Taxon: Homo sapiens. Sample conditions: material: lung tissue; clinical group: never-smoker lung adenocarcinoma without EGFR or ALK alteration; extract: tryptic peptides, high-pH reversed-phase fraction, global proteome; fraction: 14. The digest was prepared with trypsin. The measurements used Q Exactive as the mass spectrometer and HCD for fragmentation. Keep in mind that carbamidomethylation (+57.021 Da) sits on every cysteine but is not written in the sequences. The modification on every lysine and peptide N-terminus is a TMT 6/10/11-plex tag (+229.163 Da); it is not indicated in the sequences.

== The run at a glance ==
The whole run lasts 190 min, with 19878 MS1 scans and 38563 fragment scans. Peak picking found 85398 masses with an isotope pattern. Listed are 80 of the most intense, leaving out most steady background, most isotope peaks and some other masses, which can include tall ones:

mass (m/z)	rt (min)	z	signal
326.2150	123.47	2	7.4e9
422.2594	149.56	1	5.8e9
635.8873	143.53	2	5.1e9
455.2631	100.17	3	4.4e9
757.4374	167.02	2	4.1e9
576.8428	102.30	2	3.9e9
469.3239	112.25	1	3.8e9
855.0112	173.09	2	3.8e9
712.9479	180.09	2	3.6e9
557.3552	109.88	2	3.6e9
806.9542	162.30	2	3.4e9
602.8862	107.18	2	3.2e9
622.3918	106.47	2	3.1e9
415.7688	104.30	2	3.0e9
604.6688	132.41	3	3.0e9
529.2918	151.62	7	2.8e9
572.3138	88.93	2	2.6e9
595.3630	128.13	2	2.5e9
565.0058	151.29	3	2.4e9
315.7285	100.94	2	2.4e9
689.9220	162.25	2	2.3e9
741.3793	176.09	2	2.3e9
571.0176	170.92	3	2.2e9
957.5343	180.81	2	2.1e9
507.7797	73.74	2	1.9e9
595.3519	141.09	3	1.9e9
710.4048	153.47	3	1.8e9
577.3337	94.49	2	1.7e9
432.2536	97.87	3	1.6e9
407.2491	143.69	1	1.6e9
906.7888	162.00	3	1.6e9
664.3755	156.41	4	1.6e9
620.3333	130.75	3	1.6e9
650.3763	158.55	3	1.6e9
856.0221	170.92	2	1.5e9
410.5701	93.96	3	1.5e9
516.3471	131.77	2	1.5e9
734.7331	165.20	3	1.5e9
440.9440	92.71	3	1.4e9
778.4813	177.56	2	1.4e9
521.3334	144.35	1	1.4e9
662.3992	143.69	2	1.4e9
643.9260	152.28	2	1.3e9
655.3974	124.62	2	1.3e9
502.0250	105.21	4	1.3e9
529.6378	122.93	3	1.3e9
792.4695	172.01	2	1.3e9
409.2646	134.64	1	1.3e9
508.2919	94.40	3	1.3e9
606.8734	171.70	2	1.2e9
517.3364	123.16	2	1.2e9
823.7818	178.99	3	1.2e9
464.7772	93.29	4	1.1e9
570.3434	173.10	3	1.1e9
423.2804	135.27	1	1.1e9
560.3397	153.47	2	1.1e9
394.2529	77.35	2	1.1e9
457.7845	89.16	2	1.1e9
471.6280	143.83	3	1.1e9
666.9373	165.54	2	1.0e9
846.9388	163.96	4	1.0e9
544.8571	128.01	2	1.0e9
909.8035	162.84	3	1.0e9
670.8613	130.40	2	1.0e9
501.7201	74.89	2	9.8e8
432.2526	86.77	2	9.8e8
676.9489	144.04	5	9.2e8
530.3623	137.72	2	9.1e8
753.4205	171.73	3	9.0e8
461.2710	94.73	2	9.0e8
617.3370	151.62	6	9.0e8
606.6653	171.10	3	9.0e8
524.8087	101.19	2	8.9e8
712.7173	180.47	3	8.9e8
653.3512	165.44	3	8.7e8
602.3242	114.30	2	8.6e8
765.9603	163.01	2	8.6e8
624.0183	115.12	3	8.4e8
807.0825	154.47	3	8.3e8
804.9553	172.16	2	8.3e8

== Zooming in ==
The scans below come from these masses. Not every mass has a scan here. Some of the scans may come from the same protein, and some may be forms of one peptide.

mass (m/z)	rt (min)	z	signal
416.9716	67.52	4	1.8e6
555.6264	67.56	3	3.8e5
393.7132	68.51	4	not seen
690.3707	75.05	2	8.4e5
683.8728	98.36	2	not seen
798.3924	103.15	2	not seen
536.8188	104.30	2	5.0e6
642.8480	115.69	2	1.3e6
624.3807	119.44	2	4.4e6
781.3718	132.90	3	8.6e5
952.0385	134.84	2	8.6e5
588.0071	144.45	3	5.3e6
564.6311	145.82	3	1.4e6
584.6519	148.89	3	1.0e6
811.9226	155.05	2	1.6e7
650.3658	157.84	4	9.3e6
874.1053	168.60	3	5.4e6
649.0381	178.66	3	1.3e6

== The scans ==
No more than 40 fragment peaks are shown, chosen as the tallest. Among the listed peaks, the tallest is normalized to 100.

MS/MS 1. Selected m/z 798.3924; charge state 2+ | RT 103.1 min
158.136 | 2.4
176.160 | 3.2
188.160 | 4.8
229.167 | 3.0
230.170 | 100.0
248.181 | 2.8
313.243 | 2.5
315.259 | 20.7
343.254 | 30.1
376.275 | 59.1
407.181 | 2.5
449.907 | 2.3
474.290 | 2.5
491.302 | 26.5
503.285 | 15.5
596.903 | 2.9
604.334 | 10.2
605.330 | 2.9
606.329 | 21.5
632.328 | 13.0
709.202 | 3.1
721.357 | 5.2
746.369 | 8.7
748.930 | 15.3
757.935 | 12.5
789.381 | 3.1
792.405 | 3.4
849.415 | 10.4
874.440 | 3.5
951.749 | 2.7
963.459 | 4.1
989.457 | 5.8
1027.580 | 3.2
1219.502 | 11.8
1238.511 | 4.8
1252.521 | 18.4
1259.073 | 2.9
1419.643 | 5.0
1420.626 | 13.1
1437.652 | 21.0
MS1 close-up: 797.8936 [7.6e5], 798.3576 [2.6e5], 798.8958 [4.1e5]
Matched peaks:
m/z 376.275: y1+
m/z 491.302: y2+
m/z 606.329: y3+
m/z 721.357: y4+
m/z 849.415: y6+
m/z 963.459: y7+
m/z 1252.521: y9+
m/z 343.254: b1+
m/z 503.285: b2+
m/z 632.328: b3+
m/z 746.369: b4+
m/z 989.457: b7+
m/z 1219.502: b9+
m/z 315.259: a1+
m/z 604.334: a3+
m/z 789.381: precursor-NH3++
m/z 230.170: cleaved tag
Top candidate: ICENGADDDK picked at isotope +1
Estimated confidence: very strong, 99%
Source protein: Uncharacterized protein C6orf132 (C6orf132, Q5T0Z8)

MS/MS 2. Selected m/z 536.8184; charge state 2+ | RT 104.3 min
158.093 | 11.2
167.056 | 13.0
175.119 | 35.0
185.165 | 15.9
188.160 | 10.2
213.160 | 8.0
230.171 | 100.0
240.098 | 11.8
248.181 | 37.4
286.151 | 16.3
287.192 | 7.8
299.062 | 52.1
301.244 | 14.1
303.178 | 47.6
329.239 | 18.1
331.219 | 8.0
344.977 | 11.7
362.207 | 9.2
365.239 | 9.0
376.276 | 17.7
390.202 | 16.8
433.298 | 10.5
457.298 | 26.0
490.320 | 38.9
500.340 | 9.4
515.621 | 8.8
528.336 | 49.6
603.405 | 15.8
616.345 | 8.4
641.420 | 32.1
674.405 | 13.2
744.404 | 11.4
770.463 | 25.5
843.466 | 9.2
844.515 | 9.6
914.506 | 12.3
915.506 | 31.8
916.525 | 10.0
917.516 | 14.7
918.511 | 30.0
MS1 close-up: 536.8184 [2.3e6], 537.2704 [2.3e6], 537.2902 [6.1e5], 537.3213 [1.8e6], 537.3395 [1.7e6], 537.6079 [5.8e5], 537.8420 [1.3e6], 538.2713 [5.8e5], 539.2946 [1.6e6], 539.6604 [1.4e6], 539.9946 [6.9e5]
Matched peaks:
m/z 175.119: y1+
m/z 303.178: y2+
m/z 616.345: y5+
m/z 744.404: y6+
m/z 329.239: b1+
m/z 457.298: b2+
m/z 528.336: b3+
m/z 641.420: b4+
m/z 770.463: b5+
m/z 158.093: y1-NH3+
m/z 286.151: y2-NH3+
m/z 301.244: a1+
m/z 500.340: a3+
m/z 230.171: cleaved tag
Top candidate: VQALEQR
Estimated confidence: very strong, 99%
Source protein: Keratin, type II cytoskeletal 80 (KRT80, Q6KB66) (or a close relative), a common contaminant

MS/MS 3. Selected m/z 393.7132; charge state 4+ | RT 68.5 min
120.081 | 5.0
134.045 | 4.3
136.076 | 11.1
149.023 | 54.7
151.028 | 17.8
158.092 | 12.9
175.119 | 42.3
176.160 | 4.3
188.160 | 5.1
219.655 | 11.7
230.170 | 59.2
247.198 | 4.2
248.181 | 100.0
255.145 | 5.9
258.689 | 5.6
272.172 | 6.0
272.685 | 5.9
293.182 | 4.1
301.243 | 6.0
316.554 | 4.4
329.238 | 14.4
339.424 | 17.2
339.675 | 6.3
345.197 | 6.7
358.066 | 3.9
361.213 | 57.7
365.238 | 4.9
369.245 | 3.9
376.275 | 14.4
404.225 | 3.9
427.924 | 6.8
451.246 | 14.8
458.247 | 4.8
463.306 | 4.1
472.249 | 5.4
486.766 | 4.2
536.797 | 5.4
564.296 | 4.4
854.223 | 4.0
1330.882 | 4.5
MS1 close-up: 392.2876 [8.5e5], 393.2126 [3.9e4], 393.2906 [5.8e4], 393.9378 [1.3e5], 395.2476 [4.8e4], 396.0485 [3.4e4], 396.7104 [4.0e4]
Matched peaks: none
Top candidate: unassigned

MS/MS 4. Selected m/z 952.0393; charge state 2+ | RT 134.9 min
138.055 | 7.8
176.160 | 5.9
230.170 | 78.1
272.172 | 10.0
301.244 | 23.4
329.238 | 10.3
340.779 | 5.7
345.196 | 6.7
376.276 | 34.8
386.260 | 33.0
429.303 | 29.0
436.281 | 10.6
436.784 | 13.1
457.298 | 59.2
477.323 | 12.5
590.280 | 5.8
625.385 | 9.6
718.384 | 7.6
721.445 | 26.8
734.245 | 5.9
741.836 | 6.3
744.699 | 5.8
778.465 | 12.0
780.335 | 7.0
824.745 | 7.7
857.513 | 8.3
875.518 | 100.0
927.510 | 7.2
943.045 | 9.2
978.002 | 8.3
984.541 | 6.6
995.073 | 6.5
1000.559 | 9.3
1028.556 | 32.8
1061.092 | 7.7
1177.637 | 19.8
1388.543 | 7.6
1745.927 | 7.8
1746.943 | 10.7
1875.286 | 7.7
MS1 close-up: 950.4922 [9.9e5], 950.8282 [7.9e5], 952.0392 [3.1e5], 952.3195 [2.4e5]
Matched peaks:
m/z 376.276: y1+
m/z 477.323: y2+
m/z 721.445: y4+
m/z 778.465: y5+
m/z 875.518: y6+
m/z 1177.637: y10+
m/z 329.238: b1+
m/z 386.260: b2+
m/z 457.298: b3+
m/z 625.385: b5+
m/z 927.510: b9+
m/z 1028.556: b10+
m/z 857.513: y6-H2O+
m/z 301.244: a1+
m/z 429.303: a3+
m/z 1000.559: a10+
m/z 230.170: cleaved tag
Top candidate: VGAPATGSGTPGPFTK
Estimated confidence: very strong, 99%
Source protein: Chitotriosidase-1 (CHIT1, Q13231)

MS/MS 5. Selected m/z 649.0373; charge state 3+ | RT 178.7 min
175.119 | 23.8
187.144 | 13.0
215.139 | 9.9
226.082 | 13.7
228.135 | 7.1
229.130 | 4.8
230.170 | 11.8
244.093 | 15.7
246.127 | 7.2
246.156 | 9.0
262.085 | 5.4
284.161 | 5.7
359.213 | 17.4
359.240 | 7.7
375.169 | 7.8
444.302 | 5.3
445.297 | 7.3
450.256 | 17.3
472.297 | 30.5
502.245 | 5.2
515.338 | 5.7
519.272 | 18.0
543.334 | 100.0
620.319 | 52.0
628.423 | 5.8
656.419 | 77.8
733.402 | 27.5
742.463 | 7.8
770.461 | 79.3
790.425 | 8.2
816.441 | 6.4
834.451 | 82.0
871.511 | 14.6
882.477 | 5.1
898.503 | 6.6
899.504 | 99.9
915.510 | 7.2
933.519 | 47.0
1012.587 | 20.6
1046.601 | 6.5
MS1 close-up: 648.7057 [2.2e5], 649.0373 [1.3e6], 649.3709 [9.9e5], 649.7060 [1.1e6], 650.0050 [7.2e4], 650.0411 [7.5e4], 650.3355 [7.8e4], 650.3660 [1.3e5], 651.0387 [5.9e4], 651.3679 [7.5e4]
Matched peaks:
m/z 175.119: y1+
m/z 246.156: y2+
m/z 359.240: y3+
m/z 519.272: y4+
m/z 620.319: y5+
m/z 733.402: y6+
m/z 834.451: y7+
m/z 933.519: y8+
m/z 1046.601: y9+
m/z 359.213: b1+
m/z 472.297: b2+
m/z 543.334: b3+
m/z 656.419: b4+
m/z 770.461: b5+
m/z 899.504: b6+
m/z 1012.587: b7+
m/z 229.130: y2-NH3+
m/z 502.245: y4-NH3+
m/z 816.441: y7-H2O+
m/z 915.510: y8-H2O+
m/z 882.477: b6-NH3+
m/z 444.302: a2+
m/z 515.338: a3+
m/z 628.423: a4+
m/z 742.463: a5+
m/z 871.511: a6+
m/z 187.144: internal TL-CO
m/z 215.139: internal TL
m/z 226.082: internal NE-H2O
m/z 228.135: internal LN
m/z 244.093: internal NE
m/z 262.085: internal TC
m/z 375.169: internal LTC
m/z 230.170: cleaved tag
Top candidate: ELALNELVTLTCLAR
Estimated confidence: very strong, 99%
Source protein: Immunoglobulin heavy constant alpha 1 (IGHA1, P01876) (or a close relative)

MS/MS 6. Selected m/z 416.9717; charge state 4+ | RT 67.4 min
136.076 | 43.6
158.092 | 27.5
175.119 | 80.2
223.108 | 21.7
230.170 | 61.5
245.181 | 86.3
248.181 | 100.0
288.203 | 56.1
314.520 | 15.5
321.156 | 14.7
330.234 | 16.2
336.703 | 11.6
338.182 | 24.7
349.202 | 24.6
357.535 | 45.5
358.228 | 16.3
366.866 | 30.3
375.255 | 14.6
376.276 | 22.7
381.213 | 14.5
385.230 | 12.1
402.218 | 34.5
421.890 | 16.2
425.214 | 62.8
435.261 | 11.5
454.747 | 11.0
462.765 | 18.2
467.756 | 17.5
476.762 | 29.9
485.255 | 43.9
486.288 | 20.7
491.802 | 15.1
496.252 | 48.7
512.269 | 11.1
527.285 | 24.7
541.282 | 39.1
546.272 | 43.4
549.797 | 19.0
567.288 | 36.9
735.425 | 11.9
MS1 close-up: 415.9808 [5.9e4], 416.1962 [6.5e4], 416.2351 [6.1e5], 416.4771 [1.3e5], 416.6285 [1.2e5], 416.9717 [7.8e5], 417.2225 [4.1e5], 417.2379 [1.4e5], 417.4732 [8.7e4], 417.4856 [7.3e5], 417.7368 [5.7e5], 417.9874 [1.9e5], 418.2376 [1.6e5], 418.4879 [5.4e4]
Matched peaks:
m/z 175.119: y1+
m/z 338.182: y2+
m/z 425.214: y3+
m/z 496.252: y4+
m/z 567.288: y5+
m/z 421.890: y11+++
m/z 402.218: b2+
m/z 549.797: b8++
m/z 366.866: b8+++
m/z 158.092: y1-NH3+
m/z 321.156: y2-NH3+
m/z 349.202: b4-NH3++
m/z 476.762: b7-NH3++
m/z 541.282: b8-NH3++
m/z 136.076: imm Y
m/z 230.170: cleaved tag
Top candidate: GDRRPGTEAASYR
Estimated confidence: very strong, 99%
Source protein: Centrosomal protein of 170 kDa protein B (CEP170B, Q9Y4F5)

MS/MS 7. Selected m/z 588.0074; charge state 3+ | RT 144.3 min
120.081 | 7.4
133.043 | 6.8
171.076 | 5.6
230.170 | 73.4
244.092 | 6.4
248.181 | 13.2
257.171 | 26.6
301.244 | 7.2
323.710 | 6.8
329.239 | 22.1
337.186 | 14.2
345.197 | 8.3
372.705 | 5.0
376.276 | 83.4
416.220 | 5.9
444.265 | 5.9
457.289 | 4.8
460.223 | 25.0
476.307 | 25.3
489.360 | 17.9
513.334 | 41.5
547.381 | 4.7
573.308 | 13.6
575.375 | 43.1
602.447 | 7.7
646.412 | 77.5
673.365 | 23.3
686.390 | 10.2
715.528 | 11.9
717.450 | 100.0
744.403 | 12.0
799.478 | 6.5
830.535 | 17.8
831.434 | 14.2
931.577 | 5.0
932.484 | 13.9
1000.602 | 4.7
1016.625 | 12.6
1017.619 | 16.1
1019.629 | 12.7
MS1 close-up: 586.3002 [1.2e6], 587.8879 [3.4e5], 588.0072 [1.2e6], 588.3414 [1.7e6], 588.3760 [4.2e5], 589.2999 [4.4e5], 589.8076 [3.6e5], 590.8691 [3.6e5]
Matched peaks: none
Top candidate: unidentified

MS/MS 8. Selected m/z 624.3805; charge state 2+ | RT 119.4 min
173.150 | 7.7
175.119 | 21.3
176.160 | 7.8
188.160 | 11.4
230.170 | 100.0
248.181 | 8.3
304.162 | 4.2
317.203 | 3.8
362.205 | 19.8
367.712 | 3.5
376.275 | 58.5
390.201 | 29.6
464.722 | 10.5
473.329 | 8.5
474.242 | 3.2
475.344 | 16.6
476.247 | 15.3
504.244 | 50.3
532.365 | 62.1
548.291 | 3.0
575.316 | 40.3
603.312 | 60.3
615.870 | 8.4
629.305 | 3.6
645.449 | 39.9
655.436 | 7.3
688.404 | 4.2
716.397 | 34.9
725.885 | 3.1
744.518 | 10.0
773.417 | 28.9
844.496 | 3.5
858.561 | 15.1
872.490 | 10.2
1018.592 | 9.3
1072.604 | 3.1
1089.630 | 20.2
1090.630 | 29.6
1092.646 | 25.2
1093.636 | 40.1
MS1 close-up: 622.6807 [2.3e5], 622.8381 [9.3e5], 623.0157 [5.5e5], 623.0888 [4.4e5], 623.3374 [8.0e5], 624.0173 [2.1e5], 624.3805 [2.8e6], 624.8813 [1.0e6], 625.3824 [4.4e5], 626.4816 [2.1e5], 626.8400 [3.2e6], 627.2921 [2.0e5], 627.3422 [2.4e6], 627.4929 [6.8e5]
Matched peaks:
m/z 376.275: y1+
m/z 475.344: y2+
m/z 532.365: y3+
m/z 645.449: y4+
m/z 744.518: y5+
m/z 858.561: y6+
m/z 390.201: b1+
m/z 504.244: b2+
m/z 603.312: b3+
m/z 716.397: b4+
m/z 773.417: b5+
m/z 872.490: b6+
m/z 362.205: a1+
m/z 476.247: a2+
m/z 575.316: a3+
m/z 688.404: a4+
m/z 844.496: a6+
m/z 615.870: precursor-NH3++
m/z 230.170: cleaved tag
Top candidate: CNVIGVK
Estimated confidence: very strong, 99%
Source protein: Mitochondrial Rho GTPase 1 (RHOT1, Q8IXI2)

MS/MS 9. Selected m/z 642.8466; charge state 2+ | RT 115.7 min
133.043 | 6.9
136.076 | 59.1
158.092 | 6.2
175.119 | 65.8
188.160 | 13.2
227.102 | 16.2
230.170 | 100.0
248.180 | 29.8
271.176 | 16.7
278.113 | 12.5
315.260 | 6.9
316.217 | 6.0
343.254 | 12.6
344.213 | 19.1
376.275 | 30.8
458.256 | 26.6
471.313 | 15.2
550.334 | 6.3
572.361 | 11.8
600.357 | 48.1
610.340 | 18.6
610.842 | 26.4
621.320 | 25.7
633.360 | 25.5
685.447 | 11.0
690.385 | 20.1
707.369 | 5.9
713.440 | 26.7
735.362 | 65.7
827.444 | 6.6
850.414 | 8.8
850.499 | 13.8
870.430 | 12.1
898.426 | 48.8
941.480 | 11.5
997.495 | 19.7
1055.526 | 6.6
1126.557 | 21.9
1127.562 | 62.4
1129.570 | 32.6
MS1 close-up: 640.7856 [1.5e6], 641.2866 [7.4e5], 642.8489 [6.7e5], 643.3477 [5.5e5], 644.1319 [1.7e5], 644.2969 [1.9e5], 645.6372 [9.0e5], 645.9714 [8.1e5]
Matched peaks:
m/z 175.119: y1+
m/z 550.334: y4+
m/z 827.444: y6+
m/z 941.480: y7+
m/z 344.213: b1+
m/z 458.256: b2+
m/z 621.320: b3+
m/z 735.362: b4+
m/z 898.426: b5+
m/z 997.495: b6+
m/z 158.092: y1-NH3+
m/z 271.176: y2-NH3+
m/z 316.217: a1+
m/z 707.369: a4+
m/z 870.430: a5+
m/z 136.076: imm Y
m/z 230.170: cleaved tag
Top candidate: NNYNYVIR
Estimated confidence: very strong, 99%
Source protein: Secreted frizzled-related protein 3 (FRZB, Q92765)
Probable second peptide in the scan: LQEIHPECGPCK, charge 3, m/z 642.67; its peaks: y1+ 376.275, b2+ 471.313, b3+ 600.357, y3+ 633.360, y4+ 690.385, b4+ 713.440, y5+ 850.414, b5+ 850.499

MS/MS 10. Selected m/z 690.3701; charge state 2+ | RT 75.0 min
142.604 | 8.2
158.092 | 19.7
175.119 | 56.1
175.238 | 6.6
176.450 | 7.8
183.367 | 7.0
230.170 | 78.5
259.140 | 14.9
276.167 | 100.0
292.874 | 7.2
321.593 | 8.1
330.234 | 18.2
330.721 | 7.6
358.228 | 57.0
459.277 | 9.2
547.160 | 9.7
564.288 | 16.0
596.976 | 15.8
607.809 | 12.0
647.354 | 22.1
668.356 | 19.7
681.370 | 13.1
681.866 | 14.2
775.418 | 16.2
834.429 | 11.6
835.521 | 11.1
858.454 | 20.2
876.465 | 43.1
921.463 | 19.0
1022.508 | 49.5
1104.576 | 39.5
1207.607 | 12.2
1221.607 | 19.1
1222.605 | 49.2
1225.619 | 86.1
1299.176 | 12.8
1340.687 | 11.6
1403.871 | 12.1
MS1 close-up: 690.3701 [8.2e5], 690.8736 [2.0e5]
Matched peaks:
m/z 175.119: y1+
m/z 276.167: y2+
m/z 834.429: y7+
m/z 921.463: y8+
m/z 1022.508: y9+
m/z 358.228: b1+
m/z 459.277: b2+
m/z 647.354: b4+
m/z 775.418: b5+
m/z 876.465: b6+
m/z 1104.576: b8+
m/z 158.092: y1-NH3+
m/z 259.140: y2-NH3+
m/z 858.454: b6-H2O+
m/z 330.234: a1+
m/z 681.370: precursor-H2O++
m/z 681.866: precursor-NH3++
m/z 230.170: cleaved tag
Top candidate: QTSTQTVETR
Estimated confidence: very strong, 99%
Source protein: KN motif and ankyrin repeat domain-containing protein 1 (KANK1, Q14678)

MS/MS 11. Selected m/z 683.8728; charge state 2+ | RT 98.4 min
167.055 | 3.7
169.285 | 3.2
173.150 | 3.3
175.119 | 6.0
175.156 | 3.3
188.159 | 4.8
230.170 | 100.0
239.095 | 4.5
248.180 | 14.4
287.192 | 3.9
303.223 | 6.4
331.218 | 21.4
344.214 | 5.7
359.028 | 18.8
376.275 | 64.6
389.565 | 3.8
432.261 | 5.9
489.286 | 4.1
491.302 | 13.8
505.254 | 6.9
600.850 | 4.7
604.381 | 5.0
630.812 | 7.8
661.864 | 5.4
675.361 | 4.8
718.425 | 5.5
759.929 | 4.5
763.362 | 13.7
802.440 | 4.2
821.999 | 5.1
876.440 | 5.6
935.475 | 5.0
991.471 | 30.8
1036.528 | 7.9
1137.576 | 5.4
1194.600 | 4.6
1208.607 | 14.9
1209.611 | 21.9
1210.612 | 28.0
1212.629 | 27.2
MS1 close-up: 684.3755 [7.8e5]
Matched peaks:
m/z 376.275: y1+
m/z 491.302: y2+
m/z 604.381: y3+
m/z 718.425: y4+
m/z 935.475: y6+
m/z 1036.528: y7+
m/z 331.218: b1+
m/z 432.261: b2+
m/z 489.286: b3+
m/z 763.362: b5+
m/z 876.440: b6+
m/z 991.471: b7+
m/z 303.223: a1+
m/z 675.361: precursor-NH3++
m/z 230.170: cleaved tag
Top candidate: TTGCNLDK
Estimated confidence: very strong, 99%
Source protein: Nuclear factor of activated T-cells 5 (NFAT5, O94916)

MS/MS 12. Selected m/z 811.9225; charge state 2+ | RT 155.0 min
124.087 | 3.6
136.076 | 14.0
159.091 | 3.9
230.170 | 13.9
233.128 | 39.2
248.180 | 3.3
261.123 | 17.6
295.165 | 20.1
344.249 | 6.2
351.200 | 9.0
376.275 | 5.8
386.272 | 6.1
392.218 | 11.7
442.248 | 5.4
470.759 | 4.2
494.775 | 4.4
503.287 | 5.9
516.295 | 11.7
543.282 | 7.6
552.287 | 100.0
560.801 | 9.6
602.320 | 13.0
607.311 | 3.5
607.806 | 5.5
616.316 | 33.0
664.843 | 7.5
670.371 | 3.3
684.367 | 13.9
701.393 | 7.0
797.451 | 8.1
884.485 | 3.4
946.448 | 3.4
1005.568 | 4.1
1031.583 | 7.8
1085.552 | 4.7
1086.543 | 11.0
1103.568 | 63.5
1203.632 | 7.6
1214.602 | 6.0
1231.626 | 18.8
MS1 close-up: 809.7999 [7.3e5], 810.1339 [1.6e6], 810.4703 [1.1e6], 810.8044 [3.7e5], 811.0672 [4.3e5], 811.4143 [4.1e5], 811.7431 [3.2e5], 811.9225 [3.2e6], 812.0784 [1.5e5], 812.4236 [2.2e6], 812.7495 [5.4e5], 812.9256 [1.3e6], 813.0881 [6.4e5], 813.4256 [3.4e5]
Matched peaks:
m/z 295.165: y2+
m/z 392.218: y3+
m/z 386.272: b1+
m/z 701.393: b3+
m/z 494.775: b6++
m/z 1103.568: b7+
m/z 552.287: b7++
m/z 1231.626: b8+
m/z 616.316: b8++
m/z 664.843: b9++
m/z 684.367: b3-NH3+
m/z 797.451: b4-NH3+
m/z 884.485: b5-NH3+
m/z 1085.552: b7-H2O+
m/z 1086.543: b7-NH3+
m/z 543.282: b7-H2O++
m/z 1214.602: b8-NH3+
m/z 607.311: b8-H2O++
m/z 607.806: b8-NH3++
m/z 1203.632: a8+
m/z 233.128: internal PY-CO
m/z 261.123: internal PY
m/z 136.076: imm Y
m/z 159.091: imm W
m/z 230.170: cleaved tag
Top candidate: RWELSSDQPYL
Estimated confidence: very strong, 99%
Source protein: NADH dehydrogenase [ubiquinone] 1 alpha subcomplex subunit 7 (NDUFA7, O95182)

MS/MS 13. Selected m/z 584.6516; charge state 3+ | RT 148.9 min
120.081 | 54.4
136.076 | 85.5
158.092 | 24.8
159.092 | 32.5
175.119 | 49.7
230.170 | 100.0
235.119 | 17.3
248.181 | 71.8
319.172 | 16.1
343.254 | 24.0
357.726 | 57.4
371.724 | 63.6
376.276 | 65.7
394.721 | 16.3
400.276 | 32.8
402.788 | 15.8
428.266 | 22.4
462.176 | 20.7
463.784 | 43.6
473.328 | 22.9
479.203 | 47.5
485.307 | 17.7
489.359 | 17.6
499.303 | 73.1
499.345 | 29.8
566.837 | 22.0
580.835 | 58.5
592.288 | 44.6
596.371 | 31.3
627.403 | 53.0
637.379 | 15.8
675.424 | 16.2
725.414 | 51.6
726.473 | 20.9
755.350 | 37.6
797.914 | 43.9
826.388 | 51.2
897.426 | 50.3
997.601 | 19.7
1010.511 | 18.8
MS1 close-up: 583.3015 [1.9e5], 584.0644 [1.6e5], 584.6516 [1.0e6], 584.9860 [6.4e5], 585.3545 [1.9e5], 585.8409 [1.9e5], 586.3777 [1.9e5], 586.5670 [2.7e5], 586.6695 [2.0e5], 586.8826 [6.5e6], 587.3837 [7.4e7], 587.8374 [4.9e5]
Matched peaks:
m/z 175.119: y1+
m/z 319.172: y3+
m/z 479.203: y4+
m/z 592.288: y5+
m/z 755.350: y6+
m/z 826.388: y7+
m/z 897.426: y8+
m/z 1010.511: y9+
m/z 343.254: b1+
m/z 371.724: b4++
m/z 428.266: b5++
m/z 463.784: b6++
m/z 997.601: b7+
m/z 499.303: b7++
m/z 580.835: b8++
m/z 637.379: b9++
m/z 158.092: y1-NH3+
m/z 462.176: y4-NH3+
m/z 596.371: b3-NH3+
m/z 725.414: b4-NH3+
m/z 136.076: imm Y
m/z 230.170: cleaved tag
Top candidate: LRNELAAYLCGSR
Estimated confidence: very strong, 99%
Source protein: Uncharacterized protein C6orf132 (C6orf132, Q5T0Z8)

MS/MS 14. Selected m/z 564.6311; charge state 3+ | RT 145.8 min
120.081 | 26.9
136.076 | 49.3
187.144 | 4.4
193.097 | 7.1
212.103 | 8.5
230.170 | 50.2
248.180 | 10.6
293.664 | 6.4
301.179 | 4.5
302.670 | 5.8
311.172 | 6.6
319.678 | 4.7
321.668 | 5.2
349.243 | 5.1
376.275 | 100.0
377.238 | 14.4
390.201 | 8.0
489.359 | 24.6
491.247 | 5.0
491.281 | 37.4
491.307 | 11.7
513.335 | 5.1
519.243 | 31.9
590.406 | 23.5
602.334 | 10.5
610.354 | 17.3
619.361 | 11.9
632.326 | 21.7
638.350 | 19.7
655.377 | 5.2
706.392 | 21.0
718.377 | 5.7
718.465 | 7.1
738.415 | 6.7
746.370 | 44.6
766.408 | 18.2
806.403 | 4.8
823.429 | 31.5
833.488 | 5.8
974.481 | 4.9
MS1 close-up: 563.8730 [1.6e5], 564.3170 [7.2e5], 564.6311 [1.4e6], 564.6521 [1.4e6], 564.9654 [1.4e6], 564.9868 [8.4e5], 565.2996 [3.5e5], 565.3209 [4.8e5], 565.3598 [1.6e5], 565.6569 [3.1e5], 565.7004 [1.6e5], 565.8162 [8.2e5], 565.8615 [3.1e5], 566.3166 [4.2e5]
Matched peaks:
m/z 376.275: y1+
m/z 491.307: y2+
m/z 619.361: y3+
m/z 706.392: y4+
m/z 377.238: b1+
m/z 491.281: b2+
m/z 638.350: b3+
m/z 766.408: b4+
m/z 823.429: b5+
m/z 602.334: y3-NH3+
m/z 301.179: y3-H2O++
m/z 806.403: b5-NH3+
m/z 349.243: a1+
m/z 610.354: a3+
m/z 738.415: a4+
m/z 120.081: imm F
m/z 136.076: imm Y
m/z 230.170: cleaved tag
Top candidate: FNFQGYSQDK
Estimated confidence: very strong, 99%
Source protein: E3 ubiquitin-protein ligase UBR1 (UBR1, Q8IWV7)

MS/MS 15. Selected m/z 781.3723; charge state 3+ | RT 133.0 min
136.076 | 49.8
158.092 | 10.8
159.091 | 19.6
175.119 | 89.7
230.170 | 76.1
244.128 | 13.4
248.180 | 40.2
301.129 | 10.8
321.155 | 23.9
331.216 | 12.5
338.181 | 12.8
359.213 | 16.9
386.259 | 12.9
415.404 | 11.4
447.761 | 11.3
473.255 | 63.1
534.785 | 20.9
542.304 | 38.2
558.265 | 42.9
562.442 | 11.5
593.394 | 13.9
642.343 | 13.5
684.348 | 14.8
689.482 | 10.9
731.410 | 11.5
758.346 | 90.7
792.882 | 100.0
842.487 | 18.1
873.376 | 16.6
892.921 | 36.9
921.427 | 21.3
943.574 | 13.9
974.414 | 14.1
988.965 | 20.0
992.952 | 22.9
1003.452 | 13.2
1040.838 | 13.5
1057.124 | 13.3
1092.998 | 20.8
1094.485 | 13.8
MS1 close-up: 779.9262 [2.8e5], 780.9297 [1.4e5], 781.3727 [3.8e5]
Matched peaks:
m/z 175.119: y1+
m/z 338.181: y2+
m/z 558.265: y4+
m/z 758.346: y6+
m/z 873.376: y7+
m/z 974.414: y8+
m/z 359.213: b1+
m/z 473.255: b2+
m/z 684.348: b4+
m/z 534.785: b7++
m/z 792.882: b11++
m/z 892.921: b13++
m/z 921.427: b14++
m/z 158.092: y1-NH3+
m/z 321.155: y2-NH3+
m/z 331.216: a1+
m/z 301.129: internal NW
m/z 136.076: imm Y
m/z 159.091: imm W
m/z 230.170: cleaved tag
Top candidate: ENPNLRDNWTDAEGYYR
Estimated confidence: very strong, 99%
Source protein: Serine/threonine-protein kinase PRP4 homolog (PRP4K, Q13523)

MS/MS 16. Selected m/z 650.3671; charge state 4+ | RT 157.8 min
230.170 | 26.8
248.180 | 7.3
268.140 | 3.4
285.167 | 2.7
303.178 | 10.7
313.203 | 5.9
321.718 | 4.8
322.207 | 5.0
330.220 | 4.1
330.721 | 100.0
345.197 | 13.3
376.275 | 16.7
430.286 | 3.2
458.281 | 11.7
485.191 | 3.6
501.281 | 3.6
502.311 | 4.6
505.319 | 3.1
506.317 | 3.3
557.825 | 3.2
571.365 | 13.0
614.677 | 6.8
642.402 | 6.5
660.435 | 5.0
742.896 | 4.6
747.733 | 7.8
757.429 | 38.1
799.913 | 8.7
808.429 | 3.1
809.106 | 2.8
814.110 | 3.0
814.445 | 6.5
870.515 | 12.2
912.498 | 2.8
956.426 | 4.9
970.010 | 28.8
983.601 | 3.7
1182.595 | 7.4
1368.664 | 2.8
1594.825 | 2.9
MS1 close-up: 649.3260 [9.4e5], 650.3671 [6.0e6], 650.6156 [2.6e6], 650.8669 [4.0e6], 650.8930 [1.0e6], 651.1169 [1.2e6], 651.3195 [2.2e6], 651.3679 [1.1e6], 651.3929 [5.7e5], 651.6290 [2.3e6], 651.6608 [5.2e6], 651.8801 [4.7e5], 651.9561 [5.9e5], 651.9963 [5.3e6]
Matched peaks:
m/z 376.275: y1+
m/z 660.435: y3+
m/z 330.721: y3++
m/z 501.281: y6++
m/z 557.825: y7++
m/z 808.429: y11++
m/z 614.677: y13+++
m/z 345.197: b1+
m/z 458.281: b2+
m/z 571.365: b3+
m/z 642.402: b4+
m/z 757.429: b5+
m/z 870.515: b6+
m/z 983.601: b7+
m/z 912.498: b14++
m/z 970.010: b15++
m/z 322.207: y3-NH3++
m/z 799.913: y11-NH3++
m/z 430.286: a2+
m/z 285.167: internal QR
m/z 230.170: cleaved tag
Top candidate: DLLADLIGCQRLPEDQRK
Estimated confidence: very strong, 99%
Source protein: Serine/threonine-protein kinase PRP4 homolog (PRP4K, Q13523)

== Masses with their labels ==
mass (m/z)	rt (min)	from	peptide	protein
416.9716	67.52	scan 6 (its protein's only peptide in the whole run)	GDRRPGTEAASYR	CEP170B (rests on one peptide)
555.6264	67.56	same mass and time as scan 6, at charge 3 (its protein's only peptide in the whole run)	GDRRPGTEAASYR	CEP170B (rests on one peptide)
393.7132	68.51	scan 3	unlabelled	-
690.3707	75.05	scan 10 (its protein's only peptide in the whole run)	QTSTQTVETR	KANK1 (rests on one peptide)
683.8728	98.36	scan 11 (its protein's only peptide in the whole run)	TTGCNLDK	NFAT5 (rests on one peptide)
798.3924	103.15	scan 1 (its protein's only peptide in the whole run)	ICENGADDDK picked at isotope +1	C6orf132 (rests on one peptide)
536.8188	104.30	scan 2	VQALEQR	KRT80 (or a close relative), a contaminant
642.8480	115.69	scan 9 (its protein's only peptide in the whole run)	NNYNYVIR	FRZB (rests on one peptide)
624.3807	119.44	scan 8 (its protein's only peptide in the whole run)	CNVIGVK	RHOT1 (rests on one peptide)
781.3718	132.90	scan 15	ENPNLRDNWTDAEGYYR	PRP4K
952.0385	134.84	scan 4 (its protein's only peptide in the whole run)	VGAPATGSGTPGPFTK	CHIT1 (rests on one peptide)
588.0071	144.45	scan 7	unlabelled	-
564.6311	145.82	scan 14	FNFQGYSQDK	UBR1
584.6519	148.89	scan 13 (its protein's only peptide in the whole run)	LRNELAAYLCGSR	C6orf132 (rests on one peptide)
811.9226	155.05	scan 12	RWELSSDQPYL	NDUFA7
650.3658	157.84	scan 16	DLLADLIGCQRLPEDQRK	PRP4K
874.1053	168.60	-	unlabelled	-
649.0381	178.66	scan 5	ELALNELVTLTCLAR	IGHA1 (or a close relative)

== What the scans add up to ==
- Scans 1 and 13: 2 peptides of Uncharacterized protein C6orf132 (C6orf132, Q5T0Z8). These scans cover residues 470-482 and 600-609 of its 1188 residues.
- Scans 15 and 16: 2 peptides of Serine/threonine-protein kinase PRP4 homolog (PRP4K, Q13523). These scans cover residues 660-676 and 954-971 of its 1007 residues.